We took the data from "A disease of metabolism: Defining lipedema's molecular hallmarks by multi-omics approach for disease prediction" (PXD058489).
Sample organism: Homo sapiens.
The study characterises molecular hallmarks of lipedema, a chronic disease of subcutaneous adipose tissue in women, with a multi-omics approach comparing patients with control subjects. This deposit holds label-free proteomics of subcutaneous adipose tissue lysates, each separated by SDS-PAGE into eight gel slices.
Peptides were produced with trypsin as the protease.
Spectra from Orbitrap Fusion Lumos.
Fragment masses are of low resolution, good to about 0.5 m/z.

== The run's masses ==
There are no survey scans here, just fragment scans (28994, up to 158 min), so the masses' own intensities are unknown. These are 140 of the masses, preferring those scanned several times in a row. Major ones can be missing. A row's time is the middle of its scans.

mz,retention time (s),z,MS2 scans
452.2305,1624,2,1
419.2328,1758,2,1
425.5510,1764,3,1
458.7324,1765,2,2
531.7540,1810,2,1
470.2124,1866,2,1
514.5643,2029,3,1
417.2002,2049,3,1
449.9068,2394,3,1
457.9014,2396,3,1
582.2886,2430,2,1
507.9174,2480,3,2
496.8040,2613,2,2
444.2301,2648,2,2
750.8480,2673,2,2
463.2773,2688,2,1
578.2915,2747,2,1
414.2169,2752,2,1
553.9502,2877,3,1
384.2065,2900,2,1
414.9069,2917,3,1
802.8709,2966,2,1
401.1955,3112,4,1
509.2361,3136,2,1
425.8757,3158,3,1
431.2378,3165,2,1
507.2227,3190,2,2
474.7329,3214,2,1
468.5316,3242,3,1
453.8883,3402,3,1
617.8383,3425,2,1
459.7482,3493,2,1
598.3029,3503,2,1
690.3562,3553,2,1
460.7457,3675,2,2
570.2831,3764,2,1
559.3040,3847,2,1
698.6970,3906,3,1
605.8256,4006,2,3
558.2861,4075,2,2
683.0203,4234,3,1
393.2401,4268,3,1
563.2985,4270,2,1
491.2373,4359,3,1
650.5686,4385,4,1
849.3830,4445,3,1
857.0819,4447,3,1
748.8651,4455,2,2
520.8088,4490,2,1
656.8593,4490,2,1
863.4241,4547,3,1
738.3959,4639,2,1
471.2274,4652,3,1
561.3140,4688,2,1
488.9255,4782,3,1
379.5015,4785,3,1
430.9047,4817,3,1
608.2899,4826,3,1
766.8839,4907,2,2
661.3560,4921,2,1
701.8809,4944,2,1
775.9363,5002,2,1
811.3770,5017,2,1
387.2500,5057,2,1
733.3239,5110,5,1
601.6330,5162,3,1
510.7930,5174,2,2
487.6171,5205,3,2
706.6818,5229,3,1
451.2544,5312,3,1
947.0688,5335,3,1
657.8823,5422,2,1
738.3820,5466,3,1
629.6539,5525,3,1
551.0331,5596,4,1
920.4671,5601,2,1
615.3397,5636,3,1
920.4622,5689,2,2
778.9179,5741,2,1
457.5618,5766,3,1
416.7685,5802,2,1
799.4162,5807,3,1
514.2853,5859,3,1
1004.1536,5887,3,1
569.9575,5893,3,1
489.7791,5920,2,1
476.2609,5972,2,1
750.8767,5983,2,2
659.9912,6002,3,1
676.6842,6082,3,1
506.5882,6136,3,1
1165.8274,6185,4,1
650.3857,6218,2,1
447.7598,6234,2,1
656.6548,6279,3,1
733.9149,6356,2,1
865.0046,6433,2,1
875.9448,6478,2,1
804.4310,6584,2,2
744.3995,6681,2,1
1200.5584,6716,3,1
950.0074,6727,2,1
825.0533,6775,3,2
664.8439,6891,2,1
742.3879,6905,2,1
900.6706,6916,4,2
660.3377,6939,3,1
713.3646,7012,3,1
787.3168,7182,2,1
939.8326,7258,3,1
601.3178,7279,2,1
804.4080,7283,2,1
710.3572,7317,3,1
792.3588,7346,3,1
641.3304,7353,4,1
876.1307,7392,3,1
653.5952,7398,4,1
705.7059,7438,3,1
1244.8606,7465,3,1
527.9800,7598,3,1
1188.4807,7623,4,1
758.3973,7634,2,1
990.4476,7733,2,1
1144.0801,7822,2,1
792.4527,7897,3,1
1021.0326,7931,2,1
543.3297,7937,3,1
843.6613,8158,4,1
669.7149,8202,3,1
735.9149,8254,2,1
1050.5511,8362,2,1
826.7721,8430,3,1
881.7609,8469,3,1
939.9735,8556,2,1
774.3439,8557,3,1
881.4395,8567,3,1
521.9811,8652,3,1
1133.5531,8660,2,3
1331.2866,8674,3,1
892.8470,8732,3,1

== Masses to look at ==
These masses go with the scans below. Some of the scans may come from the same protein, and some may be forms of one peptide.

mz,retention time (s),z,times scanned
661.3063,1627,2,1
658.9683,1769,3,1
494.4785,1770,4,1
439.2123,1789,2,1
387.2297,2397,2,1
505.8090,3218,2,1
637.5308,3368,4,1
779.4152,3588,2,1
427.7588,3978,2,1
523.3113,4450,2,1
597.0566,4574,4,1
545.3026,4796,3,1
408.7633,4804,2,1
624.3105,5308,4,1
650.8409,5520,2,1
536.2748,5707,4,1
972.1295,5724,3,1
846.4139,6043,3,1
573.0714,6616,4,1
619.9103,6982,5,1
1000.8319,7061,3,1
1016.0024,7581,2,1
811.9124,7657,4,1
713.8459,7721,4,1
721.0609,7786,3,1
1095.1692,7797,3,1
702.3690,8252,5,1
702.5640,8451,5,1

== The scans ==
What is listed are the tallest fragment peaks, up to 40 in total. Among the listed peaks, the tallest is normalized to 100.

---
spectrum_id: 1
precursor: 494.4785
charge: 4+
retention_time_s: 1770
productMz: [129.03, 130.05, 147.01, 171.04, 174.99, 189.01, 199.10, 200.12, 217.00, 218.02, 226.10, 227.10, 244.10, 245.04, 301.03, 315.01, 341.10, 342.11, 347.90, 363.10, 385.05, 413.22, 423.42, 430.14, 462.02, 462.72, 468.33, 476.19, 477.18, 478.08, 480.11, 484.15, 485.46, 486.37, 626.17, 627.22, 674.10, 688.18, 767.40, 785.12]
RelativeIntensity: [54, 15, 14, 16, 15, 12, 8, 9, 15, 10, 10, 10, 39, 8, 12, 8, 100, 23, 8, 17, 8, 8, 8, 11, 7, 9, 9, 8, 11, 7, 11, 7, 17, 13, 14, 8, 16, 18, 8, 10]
Best match: TDAKDQSSQGDEEKDPPK
Estimated confidence: 60%
Ions assigned: y1-H2O+ 129.03, y1+ 147.01, y3++ 171.04, a2+ 189.01, b2+ 217.00, y2-H2O+ 226.10, y2+ 244.10, y3+ 341.10

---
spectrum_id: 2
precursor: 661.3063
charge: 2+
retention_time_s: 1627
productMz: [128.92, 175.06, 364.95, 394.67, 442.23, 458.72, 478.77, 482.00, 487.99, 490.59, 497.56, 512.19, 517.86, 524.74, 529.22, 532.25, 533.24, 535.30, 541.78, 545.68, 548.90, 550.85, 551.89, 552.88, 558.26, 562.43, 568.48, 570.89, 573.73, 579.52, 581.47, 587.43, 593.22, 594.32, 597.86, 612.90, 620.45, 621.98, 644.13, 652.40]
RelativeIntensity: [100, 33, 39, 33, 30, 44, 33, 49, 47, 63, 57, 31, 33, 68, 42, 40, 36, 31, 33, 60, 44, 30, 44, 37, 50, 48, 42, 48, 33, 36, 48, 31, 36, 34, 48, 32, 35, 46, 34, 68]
Best match: QAKGDAEEM[Oxidation]AQK
Estimated confidence: 90%
Ions assigned: p-H2O++ 652.40

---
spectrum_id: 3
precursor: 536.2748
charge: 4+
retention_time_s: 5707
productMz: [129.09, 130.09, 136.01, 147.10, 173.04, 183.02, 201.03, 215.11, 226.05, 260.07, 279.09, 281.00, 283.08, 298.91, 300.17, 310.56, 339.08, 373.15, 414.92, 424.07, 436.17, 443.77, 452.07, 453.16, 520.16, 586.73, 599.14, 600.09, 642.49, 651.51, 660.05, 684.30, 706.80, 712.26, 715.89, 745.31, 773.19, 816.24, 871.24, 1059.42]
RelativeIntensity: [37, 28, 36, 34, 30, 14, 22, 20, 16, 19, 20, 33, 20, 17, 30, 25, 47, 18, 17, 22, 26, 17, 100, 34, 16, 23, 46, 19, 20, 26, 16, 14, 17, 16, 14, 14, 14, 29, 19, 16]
Best match: HSNLM[Oxidation]LEELDKAQEDILK
Estimated confidence: 99%
Ions assigned: y1-H2O+ 129.09, y1+ 147.10, y2+ 260.07, b5++ 300.17, b3+ 339.08, y3+ 373.15, b4+ 452.07, b4+ iso1 453.16, y10++ 586.73, b5+ 599.14, b5+ iso1 600.09, y11++ 651.51, y12-H2O++ 706.80, b6+ 712.26, y12++ 715.89, y6+ 745.31, y7+ 816.24, y9+ 1059.42

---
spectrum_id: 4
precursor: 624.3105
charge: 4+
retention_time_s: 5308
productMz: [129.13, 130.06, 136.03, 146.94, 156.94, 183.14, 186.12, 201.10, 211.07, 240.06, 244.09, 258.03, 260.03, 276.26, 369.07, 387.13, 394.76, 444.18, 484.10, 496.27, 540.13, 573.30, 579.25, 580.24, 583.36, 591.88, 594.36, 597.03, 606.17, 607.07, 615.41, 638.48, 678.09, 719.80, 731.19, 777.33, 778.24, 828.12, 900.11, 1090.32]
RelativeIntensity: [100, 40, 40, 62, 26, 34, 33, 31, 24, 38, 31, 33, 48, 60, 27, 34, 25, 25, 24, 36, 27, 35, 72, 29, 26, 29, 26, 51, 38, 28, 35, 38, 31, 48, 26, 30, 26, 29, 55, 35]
Best match: EKEPIVGSTDYGKDEDSAEALLK
Estimated confidence: 99%
Ions assigned: imm Y 136.03, y1+ 146.94, b2+ 258.03, y2+ 260.03, b3-H2O+ 369.07, b3+ 387.13, y4+ 444.18, b4+ 484.10, y5+ 573.30, y17-H2O+++ 594.36, b5+ 597.03, y12++ or b12++ 638.48, y13++ 719.80, y7+ 731.19, y14++ 777.33, y15++ 828.12, y17++ 900.11, y10+ 1090.32

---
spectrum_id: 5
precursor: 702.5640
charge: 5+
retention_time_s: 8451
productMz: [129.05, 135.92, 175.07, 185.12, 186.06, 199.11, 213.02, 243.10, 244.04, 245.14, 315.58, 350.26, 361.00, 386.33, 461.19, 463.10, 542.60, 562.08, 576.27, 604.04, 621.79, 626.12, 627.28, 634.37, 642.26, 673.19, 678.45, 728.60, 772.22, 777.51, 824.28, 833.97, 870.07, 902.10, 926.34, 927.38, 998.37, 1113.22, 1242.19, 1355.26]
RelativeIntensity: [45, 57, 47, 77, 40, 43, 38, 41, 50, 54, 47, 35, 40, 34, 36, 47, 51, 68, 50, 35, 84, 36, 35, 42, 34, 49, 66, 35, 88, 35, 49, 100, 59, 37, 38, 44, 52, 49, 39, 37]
Best match: VPN[Deamidated]HLPLPGPPFSFQNVLVVLEDKEDEHNAR
Estimated confidence: 85%
Ions assigned: y1+ 175.07, b5+ 562.08, y5+ 626.12, b12++ 634.37, b7+ 772.22, y14++ 833.97, y7+ 870.07, b9+ 926.34, y8+ 998.37, y9+ 1113.22, y10+ 1242.19, y11+ 1355.26

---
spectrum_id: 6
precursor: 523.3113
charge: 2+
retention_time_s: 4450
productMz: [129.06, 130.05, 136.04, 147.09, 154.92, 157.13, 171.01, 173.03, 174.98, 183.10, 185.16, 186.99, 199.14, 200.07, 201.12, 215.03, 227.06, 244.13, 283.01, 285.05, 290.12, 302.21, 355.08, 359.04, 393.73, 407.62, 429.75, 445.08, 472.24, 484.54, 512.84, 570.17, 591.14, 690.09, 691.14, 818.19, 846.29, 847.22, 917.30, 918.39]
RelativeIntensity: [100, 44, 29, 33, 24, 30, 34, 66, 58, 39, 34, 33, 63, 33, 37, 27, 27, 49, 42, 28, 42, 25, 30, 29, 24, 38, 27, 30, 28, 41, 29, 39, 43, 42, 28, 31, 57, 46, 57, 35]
Best match: KASWTLLAR
Estimated confidence: 90%
Ions assigned: y1-H2O+ 157.13, y1+ 174.98, y3+ 359.04, a4+ 445.08, y4+ 472.24, y7+ 846.29, y8+ 917.30, y8+ iso1 918.39

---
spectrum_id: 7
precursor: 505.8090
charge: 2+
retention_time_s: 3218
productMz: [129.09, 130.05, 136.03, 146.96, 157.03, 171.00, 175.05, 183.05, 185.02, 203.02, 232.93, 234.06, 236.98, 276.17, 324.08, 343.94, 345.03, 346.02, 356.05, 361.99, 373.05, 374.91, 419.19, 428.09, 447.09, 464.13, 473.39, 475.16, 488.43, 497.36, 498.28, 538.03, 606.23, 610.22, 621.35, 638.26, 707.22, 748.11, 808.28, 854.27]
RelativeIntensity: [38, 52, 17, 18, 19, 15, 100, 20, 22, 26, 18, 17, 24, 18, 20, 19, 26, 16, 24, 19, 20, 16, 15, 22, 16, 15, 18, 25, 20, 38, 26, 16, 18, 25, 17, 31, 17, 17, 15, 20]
Best match: RALSPLPTR
Estimated confidence: 99%
Ions assigned: a1+ 129.09, y1-H2O+ 157.03, y1+ 175.05, y2+ 276.17, b3-NH3+ 324.08, y3-NH3+ 356.05, y3+ 373.05, b4+ 428.09, b6+ 638.26, y8+ 854.27

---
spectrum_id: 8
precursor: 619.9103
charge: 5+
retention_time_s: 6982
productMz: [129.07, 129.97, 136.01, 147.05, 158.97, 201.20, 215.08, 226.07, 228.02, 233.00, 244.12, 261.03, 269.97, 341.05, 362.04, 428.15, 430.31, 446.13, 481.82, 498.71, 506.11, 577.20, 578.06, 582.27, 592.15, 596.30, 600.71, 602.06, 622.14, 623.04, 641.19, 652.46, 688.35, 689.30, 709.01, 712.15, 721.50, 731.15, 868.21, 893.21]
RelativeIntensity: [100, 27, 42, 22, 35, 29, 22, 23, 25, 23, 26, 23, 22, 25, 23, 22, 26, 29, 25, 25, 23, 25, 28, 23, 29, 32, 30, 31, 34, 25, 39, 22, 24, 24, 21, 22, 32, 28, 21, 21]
Best match: VKWYLFGM[Oxidation]GNEVDVHAAFFHGQALTNK
Estimated confidence: 90%
Ions assigned: y1-H2O+ 129.07, imm Y 136.01, y1+ 147.05, imm W 158.97, b2+ 228.02, y2-NH3+ 244.12, y2+ 261.03, y3+ 362.04, b4+ 577.20, y13++ 721.50, y7+ 731.15, y8+ 868.21

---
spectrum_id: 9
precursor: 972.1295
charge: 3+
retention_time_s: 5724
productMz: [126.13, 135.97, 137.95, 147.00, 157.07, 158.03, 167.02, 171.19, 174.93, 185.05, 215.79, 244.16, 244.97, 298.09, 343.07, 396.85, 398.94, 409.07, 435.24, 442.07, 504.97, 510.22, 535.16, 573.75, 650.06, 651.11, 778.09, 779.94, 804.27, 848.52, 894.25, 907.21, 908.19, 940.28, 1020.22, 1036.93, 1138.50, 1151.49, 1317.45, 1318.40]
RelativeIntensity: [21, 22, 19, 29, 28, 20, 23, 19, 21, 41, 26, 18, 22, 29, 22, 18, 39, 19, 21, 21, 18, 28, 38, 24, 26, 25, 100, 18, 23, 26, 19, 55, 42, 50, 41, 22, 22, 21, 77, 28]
Best match: ALEM[Oxidation]TGIHAPESSQEPSLLEGADSVSSR
Estimated confidence: 90%
Ions assigned: a2+ or y1-H2O+ 157.07, b2-H2O+ 167.02, y1+ 174.93, b2+ 185.05, y2-NH3+ 244.97, b8++ 435.24, y5+ 535.16, y6+ 650.06, y8+ 778.09, y9+ 907.21, b9+ 940.28, y10+ 1020.22, y13+ 1317.45, y13+ iso1 1318.40

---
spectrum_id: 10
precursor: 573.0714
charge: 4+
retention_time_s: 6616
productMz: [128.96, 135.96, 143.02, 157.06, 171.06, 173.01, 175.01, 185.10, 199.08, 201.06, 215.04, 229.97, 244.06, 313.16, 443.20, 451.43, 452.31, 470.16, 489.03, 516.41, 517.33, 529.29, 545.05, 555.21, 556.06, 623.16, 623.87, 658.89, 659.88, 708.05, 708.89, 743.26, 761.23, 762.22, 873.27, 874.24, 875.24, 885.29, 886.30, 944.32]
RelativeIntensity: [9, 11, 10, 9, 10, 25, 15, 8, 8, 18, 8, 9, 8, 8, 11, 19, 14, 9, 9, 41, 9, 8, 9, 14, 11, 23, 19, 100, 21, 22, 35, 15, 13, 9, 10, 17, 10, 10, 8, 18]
Best match: KDLLFGSIVAVDEPTRPIYR
Estimated confidence: 99%
Ions assigned: imm Y 135.96, y1-H2O+ 157.06, y1+ 175.01, b2+ 244.06, b4+ 470.16, y8++ 516.41, y10++ 623.16, y11++ 658.89, b7-H2O+ or b14++ 743.26, b7+ 761.23, b8+ 874.24, b8+ iso1 875.24, y7-NH3+ 885.29

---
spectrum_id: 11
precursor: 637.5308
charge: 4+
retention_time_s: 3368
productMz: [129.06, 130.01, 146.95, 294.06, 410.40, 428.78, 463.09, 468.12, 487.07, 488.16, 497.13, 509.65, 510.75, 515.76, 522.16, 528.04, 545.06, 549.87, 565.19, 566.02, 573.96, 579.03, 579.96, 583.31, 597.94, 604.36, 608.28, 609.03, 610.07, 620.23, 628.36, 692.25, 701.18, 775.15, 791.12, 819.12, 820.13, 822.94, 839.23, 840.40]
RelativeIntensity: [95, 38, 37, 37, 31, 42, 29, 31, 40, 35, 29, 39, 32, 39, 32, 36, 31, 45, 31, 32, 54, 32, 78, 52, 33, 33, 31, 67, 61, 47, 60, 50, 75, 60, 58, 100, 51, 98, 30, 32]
Best match: RQENPGHPGGAGGGEQDFM[Oxidation]SDLM[Oxidation]K
Estimated confidence: 99%
Ions assigned: a1+ or y1-H2O+ 129.06, y1+ 146.95, y2+ 294.06, b9++ 487.07, b10++ 515.76, y4+ 522.16, b4+ 528.04, b12++ 579.96, b13++ 608.28, y5+ 609.03, b15++ 701.18, b7+ 819.12, b7+ iso1 820.13, b17++ 822.94

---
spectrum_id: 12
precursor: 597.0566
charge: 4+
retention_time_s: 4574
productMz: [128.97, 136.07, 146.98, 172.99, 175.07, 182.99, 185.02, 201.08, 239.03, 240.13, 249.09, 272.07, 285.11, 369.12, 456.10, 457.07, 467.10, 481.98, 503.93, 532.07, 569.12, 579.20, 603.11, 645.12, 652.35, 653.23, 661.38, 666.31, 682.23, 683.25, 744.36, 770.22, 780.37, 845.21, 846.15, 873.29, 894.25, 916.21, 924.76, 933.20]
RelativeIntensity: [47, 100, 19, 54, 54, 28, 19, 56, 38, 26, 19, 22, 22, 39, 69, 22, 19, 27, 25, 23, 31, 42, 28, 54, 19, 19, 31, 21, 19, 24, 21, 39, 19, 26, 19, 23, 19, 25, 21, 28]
Best match: QKAPLASFNHSSALYSNLSGHR
Estimated confidence: 99%
Ions assigned: b2++ 128.97, imm Y 136.07, y1+ 175.07, y3++ 185.02, b2-H2O+ 239.03, y5++ 285.11, y3+ 369.12, y4+ 456.10, y4+ iso1 457.07, y8++ 467.10, y5+ 569.12, y11++ 603.11, b13-H2O++ 661.38, y6-NH3+ 666.31, y6+ 683.25, y7+ 770.22, y15++ 845.21, y17++ 924.76, y8+ 933.20

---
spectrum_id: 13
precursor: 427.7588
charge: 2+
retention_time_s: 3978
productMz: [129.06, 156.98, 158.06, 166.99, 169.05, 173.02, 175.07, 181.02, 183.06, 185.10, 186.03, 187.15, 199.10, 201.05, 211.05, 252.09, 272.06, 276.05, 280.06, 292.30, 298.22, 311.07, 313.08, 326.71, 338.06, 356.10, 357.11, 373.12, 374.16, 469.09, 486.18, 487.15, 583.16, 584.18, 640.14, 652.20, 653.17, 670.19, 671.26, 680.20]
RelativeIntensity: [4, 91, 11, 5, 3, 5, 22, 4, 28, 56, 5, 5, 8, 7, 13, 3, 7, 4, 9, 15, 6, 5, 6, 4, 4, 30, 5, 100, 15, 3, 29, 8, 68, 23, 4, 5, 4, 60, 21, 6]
Relative to scan 7, this peptide measures about 156.10 Da lighter. Recurring here: that scan's y1+, y2+ and y3+. Shifted by that mass: scan 7's b4+ to 272.06 (b3+ here).
Best match: ALSPLPTR
Estimated confidence: 99%
Ions assigned: a2+ or y1-H2O+ 156.98, b2-H2O+ 166.99, y1+ 175.07, b2+ 185.10, b3+ 272.06, y2+ 276.05, y5++ 292.30, y3-NH3+ 356.10, y3-NH3+ iso1 357.11, y3+ 373.12, y3+ iso1 374.16, y4-NH3+ 469.09, y4+ 486.18, y4+ iso1 487.15, y5+ 583.16, y5+ iso1 584.18, y6+ 670.19, y6+ iso1 671.26, b7+ 680.20

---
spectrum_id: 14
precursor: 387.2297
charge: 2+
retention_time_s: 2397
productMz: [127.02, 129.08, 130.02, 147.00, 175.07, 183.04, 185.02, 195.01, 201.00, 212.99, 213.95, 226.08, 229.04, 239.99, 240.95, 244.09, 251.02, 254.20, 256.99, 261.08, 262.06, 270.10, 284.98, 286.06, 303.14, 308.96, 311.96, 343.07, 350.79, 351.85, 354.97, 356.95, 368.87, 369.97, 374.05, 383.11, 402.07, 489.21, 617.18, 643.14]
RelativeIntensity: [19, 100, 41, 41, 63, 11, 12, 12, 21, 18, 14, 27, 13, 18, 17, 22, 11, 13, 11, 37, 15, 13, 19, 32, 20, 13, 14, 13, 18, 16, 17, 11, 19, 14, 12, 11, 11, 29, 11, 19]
Best match: KVDGLNK
Estimated confidence: 45%
Alternatives: SLAAGLNK 10%
The evidence is split between these peptides.
Ions assigned under the best match: y1-H2O+ 129.08, y1+ 147.00, y2-NH3+ 244.09, y2+ 261.08, b3+ 343.07, y3+ 374.05, b4-NH3+ 383.11

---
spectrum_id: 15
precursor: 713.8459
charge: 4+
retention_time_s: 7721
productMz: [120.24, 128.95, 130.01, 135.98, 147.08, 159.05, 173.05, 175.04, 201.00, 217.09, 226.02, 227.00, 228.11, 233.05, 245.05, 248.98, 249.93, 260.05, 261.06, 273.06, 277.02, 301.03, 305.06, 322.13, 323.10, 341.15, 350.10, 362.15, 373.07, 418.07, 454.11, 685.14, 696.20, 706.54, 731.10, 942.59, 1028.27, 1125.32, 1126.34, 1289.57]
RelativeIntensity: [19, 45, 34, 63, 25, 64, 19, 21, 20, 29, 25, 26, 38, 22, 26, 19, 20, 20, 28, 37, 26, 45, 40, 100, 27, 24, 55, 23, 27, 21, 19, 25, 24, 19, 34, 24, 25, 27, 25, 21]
Relative to scan 8, this peptide measures about 243.16 Da lighter. Shared peaks include scan 8's y1+, y2+, y3+ and y7+.
Best match: WYLFGMGNEVDVHAAFFHGQALTNK
Estimated confidence: 90%
Ions assigned: imm F 120.24, y1-H2O+ 128.95, imm Y 135.98, y1+ 147.08, imm W 159.05, y2+ 261.06, a2+ 322.13, b2+ 350.10, y3+ 362.15, b12++ 706.54, y7+ 731.10, y17++ 942.59, y19++ 1028.27

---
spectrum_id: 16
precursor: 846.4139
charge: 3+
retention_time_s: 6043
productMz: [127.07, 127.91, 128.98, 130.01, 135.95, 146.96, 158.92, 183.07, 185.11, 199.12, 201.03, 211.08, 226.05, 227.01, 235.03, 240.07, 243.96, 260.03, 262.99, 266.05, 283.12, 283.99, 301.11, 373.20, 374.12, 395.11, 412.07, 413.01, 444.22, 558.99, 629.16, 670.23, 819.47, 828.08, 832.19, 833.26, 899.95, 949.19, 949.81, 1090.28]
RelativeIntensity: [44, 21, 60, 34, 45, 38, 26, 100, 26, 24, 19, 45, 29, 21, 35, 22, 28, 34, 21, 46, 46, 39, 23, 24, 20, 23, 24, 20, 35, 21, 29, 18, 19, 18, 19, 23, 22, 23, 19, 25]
Best match: EK[Carbamyl]EPIVGSTDYGKDEDSAEALLK
Estimated confidence: 40%
Ions assigned: y1-H2O+ 128.98, imm Y 135.95, y1+ 146.96, y2+ 260.03, b2-H2O+ 283.12, b2+ 301.11, y3+ 373.20, b3-H2O+ 412.07, y4+ 444.22, y15++ 828.08, y17++ 899.95, y18++ 949.19, y10+ 1090.28

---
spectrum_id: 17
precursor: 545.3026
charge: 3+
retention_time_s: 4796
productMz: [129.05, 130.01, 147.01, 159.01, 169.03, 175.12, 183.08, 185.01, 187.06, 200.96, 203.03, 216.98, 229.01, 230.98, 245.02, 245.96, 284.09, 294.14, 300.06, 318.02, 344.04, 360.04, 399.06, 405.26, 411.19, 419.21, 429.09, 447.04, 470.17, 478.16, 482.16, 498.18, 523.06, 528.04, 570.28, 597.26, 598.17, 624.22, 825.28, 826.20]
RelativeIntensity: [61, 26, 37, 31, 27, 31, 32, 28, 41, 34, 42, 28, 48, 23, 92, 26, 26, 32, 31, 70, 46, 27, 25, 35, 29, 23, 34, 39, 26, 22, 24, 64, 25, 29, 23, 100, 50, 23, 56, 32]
Best match: LREVVLDANTTQFK
Estimated confidence: 99%
Ions assigned: y1-H2O+ 129.05, y1+ 147.01, y2+ 294.14, b3+ 399.06, y7++ 405.26, a4+ 470.17, b4+ 498.18, y4+ 523.06, b5+ 597.26, b5+ iso1 598.17, y5+ 624.22

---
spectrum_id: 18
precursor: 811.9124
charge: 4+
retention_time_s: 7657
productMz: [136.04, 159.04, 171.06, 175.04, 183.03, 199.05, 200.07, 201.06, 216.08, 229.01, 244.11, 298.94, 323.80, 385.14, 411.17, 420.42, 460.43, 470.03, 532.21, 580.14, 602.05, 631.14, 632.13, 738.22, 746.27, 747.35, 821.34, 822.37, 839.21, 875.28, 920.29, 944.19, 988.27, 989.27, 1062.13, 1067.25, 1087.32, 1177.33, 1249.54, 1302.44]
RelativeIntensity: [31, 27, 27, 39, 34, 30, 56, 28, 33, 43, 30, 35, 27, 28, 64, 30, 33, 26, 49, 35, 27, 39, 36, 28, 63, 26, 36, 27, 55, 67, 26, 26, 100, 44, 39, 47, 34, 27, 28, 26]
Best match: TPQGPVSATVEVSSPTGFAQSQVLEDVSQAAR via the M+1 peak
Estimated confidence: 90%
Ions assigned: y3++ 159.04, a2+ 171.06, y1+ 175.04, b2+ 199.05, a3+ or y3-H2O+ 298.94, y5+ 532.21, b6+ 580.14, y6+ 631.14, b8+ 738.22, y7+ 746.27, y7+ iso1 747.35, b9-H2O+ 821.34, b9+ 839.21, y8+ 875.28, b10-H2O+ 920.29, y9+ 988.27, y9+ iso1 989.27, b11+ 1067.25, y10+ 1087.32, b25++ 1249.54, y12+ 1302.44

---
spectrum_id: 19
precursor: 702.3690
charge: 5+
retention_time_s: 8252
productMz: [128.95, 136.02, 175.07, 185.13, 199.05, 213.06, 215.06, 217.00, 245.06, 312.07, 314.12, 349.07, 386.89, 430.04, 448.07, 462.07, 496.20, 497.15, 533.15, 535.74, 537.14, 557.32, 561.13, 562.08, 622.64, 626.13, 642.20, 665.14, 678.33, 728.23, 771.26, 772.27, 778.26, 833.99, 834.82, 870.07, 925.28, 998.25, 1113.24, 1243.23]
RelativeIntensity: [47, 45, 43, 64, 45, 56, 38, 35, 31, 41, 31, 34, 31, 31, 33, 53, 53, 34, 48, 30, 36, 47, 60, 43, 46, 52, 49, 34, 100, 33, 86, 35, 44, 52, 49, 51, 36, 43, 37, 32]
Relative to scan 5, the neutral mass is about 0.97 Da lighter. Shared peaks include that scan's y1+, y5+, y7+, y8+, y9+ and y14++.
Best match: VPNHLPLPGPPFSFQNVLVVLEDKEDEHNAR
Estimated confidence: 90%
Ions assigned: y1+ 175.07, b4-H2O+ 430.04, b4+ 448.07, y9++ 557.32, b5+ 561.13, y5+ 626.13, y11++ 678.33, b7+ 771.26, b7+ iso1 772.27, y14++ 833.99, y7+ 870.07, b9+ 925.28, y8+ 998.25, y9+ 1113.24

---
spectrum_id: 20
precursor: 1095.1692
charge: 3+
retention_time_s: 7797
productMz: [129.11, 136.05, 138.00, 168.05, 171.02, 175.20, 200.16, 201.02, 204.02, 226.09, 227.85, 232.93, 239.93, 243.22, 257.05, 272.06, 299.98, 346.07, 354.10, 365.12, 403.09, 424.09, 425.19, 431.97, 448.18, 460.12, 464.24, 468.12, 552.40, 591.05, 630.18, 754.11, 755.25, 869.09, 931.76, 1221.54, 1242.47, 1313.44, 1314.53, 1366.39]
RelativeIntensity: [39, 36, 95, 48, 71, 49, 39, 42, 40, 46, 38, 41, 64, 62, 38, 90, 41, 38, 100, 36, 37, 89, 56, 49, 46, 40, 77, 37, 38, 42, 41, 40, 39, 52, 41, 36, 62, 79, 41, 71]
Best match: VAEDLESEGLM[Oxidation]AEEVQAVQQQEVYGMMPR via the M+1 peak
Estimated confidence: 30%
Ions assigned: imm Y 136.05, b2+ 171.02, y1+ 175.20, y2+ 272.06, b3+ 299.98, y3+ 403.09, y5+ 591.05, y6+ 754.11, y23++ 1313.44, y11+ 1366.39

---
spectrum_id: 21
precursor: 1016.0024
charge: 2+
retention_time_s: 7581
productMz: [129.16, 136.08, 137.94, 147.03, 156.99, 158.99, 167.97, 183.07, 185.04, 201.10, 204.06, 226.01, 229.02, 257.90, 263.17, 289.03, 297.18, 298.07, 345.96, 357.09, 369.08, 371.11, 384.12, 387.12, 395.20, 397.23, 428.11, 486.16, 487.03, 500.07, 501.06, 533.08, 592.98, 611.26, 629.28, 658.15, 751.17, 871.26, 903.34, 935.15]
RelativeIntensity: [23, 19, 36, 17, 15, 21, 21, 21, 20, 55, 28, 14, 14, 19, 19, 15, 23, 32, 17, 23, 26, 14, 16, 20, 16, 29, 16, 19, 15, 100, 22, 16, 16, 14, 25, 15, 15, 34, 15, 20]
Best match: DLQEIM[Oxidation]DSLVLEEPGAAGK
Estimated confidence: 99%
Ions assigned: y1+ 147.03, a2+ 201.10, y2+ 204.06, b2+ 229.02, b3+ 357.09, b4+ 486.16, y6+ 500.07, y6+ iso1 501.06, y7-H2O+ 611.26, y7+ 629.28, y9+ 871.26

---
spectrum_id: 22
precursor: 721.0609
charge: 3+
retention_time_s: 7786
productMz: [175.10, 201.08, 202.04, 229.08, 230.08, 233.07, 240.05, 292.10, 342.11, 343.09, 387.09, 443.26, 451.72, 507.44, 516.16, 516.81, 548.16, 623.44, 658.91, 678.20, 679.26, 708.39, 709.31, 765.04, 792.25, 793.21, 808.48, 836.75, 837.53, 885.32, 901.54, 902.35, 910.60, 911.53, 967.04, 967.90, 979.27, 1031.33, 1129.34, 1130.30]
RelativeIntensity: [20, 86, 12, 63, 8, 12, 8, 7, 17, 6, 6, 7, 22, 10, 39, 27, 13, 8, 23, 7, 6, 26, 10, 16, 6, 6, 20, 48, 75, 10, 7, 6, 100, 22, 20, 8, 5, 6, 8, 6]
Relative to scan 10, the neutral mass is about 128.10 Da lighter. Recurring here: that scan's y1+, y8++, y10++ and y11++. Shifted by that mass: that scan's b4+ to 342.11 (b3+ here).
Best match: DLLFGSIVAVDEPTRPIYR
Estimated confidence: 99%
Ions assigned: y1+ 175.10, a2+ 201.08, b2+ 229.08, b3+ 342.11, y7++ 451.72, y8++ 516.16, y4+ 548.16, y10++ 623.44, y11++ 658.91, y12++ 708.39, y13++ 765.04, y14++ 808.48, y15++ 836.75, y7-NH3+ 885.32, y16-H2O++ 901.54, y16++ 910.60, y17++ 967.04

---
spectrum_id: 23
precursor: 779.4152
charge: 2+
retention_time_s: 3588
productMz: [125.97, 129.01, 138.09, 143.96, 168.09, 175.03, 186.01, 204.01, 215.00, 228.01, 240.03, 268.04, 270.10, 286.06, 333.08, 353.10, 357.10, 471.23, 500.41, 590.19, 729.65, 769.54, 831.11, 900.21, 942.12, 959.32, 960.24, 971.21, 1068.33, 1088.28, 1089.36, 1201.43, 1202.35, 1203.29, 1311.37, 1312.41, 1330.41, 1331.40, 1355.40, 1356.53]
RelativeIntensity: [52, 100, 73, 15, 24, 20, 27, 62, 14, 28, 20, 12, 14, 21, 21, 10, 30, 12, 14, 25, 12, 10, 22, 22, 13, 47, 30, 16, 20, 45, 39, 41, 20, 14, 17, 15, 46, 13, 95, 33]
Best match: VKELEQQLQESAR
Estimated confidence: 99%
Ions assigned: y1+ 175.03, b2+ 228.01, y3+ 333.08, b3+ 357.10, y8-H2O++ 471.23, y5+ 590.19, y12++ 729.65, y8+ 959.32, y8+ iso1 960.24, y9+ 1088.28, y9+ iso1 1089.36, y10+ 1201.43, y10+ iso1 1202.35, y11+ 1330.41, y11+ iso1 1331.40

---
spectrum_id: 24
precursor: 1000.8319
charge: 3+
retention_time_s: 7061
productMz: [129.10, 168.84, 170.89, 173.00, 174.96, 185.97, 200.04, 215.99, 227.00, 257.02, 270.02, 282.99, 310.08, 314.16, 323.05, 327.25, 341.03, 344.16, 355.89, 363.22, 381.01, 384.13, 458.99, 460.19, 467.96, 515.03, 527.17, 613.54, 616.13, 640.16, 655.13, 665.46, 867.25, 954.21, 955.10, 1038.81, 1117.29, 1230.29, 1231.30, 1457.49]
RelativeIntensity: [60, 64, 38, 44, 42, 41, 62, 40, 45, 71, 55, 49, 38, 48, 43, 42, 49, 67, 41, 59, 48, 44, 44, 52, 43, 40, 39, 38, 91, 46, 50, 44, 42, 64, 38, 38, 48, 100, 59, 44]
Best match: AGQPATAFSQQDLLDGAVLYSHNGSLSPR
Estimated confidence: 90%
Ions assigned: y1+ 174.96, b3+ 257.02, y6+ 616.13, y8+ 867.25, y9+ 954.21, y9+ iso1 955.10, y10+ 1117.29, y11+ 1230.29, y11+ iso1 1231.30, y14+ 1457.49

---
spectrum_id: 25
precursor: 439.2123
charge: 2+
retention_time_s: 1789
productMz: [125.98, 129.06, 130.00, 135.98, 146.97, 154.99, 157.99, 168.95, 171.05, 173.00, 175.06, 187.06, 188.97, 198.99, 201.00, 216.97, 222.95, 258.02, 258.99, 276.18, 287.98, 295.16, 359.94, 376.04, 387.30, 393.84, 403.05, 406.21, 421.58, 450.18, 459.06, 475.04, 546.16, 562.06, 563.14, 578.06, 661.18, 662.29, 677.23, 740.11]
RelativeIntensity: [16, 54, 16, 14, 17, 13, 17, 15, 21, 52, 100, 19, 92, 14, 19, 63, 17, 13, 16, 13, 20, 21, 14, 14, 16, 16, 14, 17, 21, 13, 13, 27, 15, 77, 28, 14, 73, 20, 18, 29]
Best match: SEVSYHR
Estimated confidence: 95%
Ions assigned: imm Y 135.98, y1-NH3+ 157.99, y1+ 175.06, a2+ 188.97, b2-H2O+ 198.99, b2+ 216.97, a3+ 287.98, b4+ 403.05, y3+ 475.04, y4+ 562.06, y4+ iso1 563.14, y5+ 661.18, y5+ iso1 662.29

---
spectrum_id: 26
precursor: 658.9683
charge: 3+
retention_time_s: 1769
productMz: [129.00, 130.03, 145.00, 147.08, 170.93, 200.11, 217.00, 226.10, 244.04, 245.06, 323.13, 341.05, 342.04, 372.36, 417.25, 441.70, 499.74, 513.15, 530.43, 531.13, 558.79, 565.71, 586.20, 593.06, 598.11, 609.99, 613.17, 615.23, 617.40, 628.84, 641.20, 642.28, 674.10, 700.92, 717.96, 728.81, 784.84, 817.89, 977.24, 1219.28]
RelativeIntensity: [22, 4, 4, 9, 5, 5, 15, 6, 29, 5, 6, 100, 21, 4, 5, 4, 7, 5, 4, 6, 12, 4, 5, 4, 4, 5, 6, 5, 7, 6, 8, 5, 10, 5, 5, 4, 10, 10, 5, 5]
Best match: TDAKDQSSQGDEEKDPPK
Estimated confidence: 90%
Ions assigned: y1-H2O+ 129.00, y1+ 147.08, y3++ 170.93, b2+ 217.00, y2-H2O+ 226.10, y2+ 244.04, y3-H2O+ 323.13, y3+ 341.05, b8++ 417.25, b5-H2O+ 513.15, b5+ 531.13, y11++ 615.23, b6-H2O+ 641.20, b15++ 817.89

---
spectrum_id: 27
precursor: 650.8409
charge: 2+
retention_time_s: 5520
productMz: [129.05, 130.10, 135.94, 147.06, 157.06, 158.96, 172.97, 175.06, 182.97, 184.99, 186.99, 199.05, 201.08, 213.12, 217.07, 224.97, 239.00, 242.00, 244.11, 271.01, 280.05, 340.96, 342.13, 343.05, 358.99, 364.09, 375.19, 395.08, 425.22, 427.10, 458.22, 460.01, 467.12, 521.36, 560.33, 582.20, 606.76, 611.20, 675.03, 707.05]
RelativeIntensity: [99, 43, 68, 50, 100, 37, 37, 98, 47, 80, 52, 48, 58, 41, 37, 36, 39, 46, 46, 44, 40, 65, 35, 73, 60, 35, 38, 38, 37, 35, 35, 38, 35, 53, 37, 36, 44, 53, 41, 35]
Best match: ALLDNVDANDLK
Estimated confidence: 90%
Ions assigned: y1-H2O+ 129.05, y1+ 147.06, a2+ 157.06, b2+ 184.99, y3+ 375.19, y5+ 560.33, y6+ 675.03

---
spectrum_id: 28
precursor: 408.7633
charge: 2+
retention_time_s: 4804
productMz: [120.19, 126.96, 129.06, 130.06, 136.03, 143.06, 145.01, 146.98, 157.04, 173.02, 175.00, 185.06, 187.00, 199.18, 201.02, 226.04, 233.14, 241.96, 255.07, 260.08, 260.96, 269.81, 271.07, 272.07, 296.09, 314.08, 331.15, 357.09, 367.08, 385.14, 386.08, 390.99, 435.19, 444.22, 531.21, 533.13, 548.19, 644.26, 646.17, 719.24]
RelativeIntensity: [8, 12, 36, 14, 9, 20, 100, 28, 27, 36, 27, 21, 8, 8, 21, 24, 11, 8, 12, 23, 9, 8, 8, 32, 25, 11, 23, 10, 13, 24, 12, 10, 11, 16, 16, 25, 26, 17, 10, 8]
Best match: TALSIALK
Estimated confidence: 99%
Ions assigned: y1-H2O+ 129.06, a2+ 145.01, y1+ 146.98, b2+ 173.02, y2+ 260.08, y3+ 331.15, y4+ 444.22, y5+ 531.21, y6+ 644.26

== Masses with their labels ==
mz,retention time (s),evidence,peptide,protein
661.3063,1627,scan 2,QAKGDAEEM[Oxidation]AQK,EPB41L2
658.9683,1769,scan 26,TDAKDQSSQGDEEKDPPK,KANK4
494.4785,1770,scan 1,TDAKDQSSQGDEEKDPPK (uncertain),"KANK4, if the peptide is right"
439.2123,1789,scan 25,SEVSYHR,KANK4
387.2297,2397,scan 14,KVDGLNK (only a guess),"FILIP1, if the peptide is right"
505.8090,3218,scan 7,RALSPLPTR,PHLDB1
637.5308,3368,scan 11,RQENPGHPGGAGGGEQDFM[Oxidation]SDLM[Oxidation]K,APBB1IP
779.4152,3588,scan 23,VKELEQQLQESAR,PHLDB1
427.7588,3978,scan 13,ALSPLPTR,PHLDB1
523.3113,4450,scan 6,KASWTLLAR,CEMIP2
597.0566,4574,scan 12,QKAPLASFNHSSALYSNLSGHR,SYNM
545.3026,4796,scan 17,LREVVLDANTTQFK,PLCB3
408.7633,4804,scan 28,TALSIALK,KANK4
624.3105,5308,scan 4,EKEPIVGSTDYGKDEDSAEALLK,SPTAN1
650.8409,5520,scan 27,ALLDNVDANDLK,RALGAPA2
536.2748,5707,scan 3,HSNLM[Oxidation]LEELDKAQEDILK,EPB41L2
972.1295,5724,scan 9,ALEM[Oxidation]TGIHAPESSQEPSLLEGADSVSSR,PDZD2
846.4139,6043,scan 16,EK[Carbamyl]EPIVGSTDYGKDEDSAEALLK (only a guess),"SPTAN1, if the peptide is right"
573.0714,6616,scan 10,KDLLFGSIVAVDEPTRPIYR,CSPG4
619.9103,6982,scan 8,VKWYLFGM[Oxidation]GNEVDVHAAFFHGQALTNK,CP
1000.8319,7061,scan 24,AGQPATAFSQQDLLDGAVLYSHNGSLSPR,CSPG4
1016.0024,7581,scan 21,DLQEIM[Oxidation]DSLVLEEPGAAGK,PHLDB1
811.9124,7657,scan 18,TPQGPVSATVEVSSPTGFAQSQVLEDVSQAAR via the M+1 peak,SYNM
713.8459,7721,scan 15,WYLFGMGNEVDVHAAFFHGQALTNK,CP
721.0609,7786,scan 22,DLLFGSIVAVDEPTRPIYR,CSPG4
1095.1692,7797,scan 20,VAEDLESEGLM[Oxidation]AEEVQAVQQQEVYGMMPR via the M+1 peak (only a guess),"SPTAN1, if the peptide is right"
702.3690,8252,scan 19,VPNHLPLPGPPFSFQNVLVVLEDKEDEHNAR,KANK4
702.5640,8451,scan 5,VPN[Deamidated]HLPLPGPPFSFQNVLVVLEDKEDEHNAR,KANK4

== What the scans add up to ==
- Scans 2 and 3: 2 peptides of Band 4.1-like protein 2 (EPB41L2, O43491). These scans cover residues 124-135 and 626-643 of its 1005 residues.
- Scans 5, 19, 25, 26 and 28: 4 peptides of KN motif and ankyrin repeat domain-containing protein 4 (KANK4, Q5T7N3). These scans cover residues 4-21, 123-129, 241-271 and 965-972 of its 995 residues. Scan 1 may belong here too.
- Scans 7, 13, 21 and 23: 4 peptides of Pleckstrin homology-like domain family B member 1 (PHLDB1, Q86UU1). These scans cover residues 196-214, 467-475 and 734-746 of its 1377 residues.
- Scans 8 and 15: 2 peptides of Ceruloplasmin (CP, P00450). These scans cover residues 281-307 of its 1065 residues.
- Scans 10, 22 and 24: 3 peptides of Chondroitin sulfate proteoglycan 4 (CSPG4, Q6UVK1). These scans cover residues 1061-1080 and 1180-1208 of its 2322 residues.
- Scans 12 and 18: 2 peptides of Synemin (SYNM, O15061). These scans cover residues 361-382 and 1094-1125 of its 1565 residues.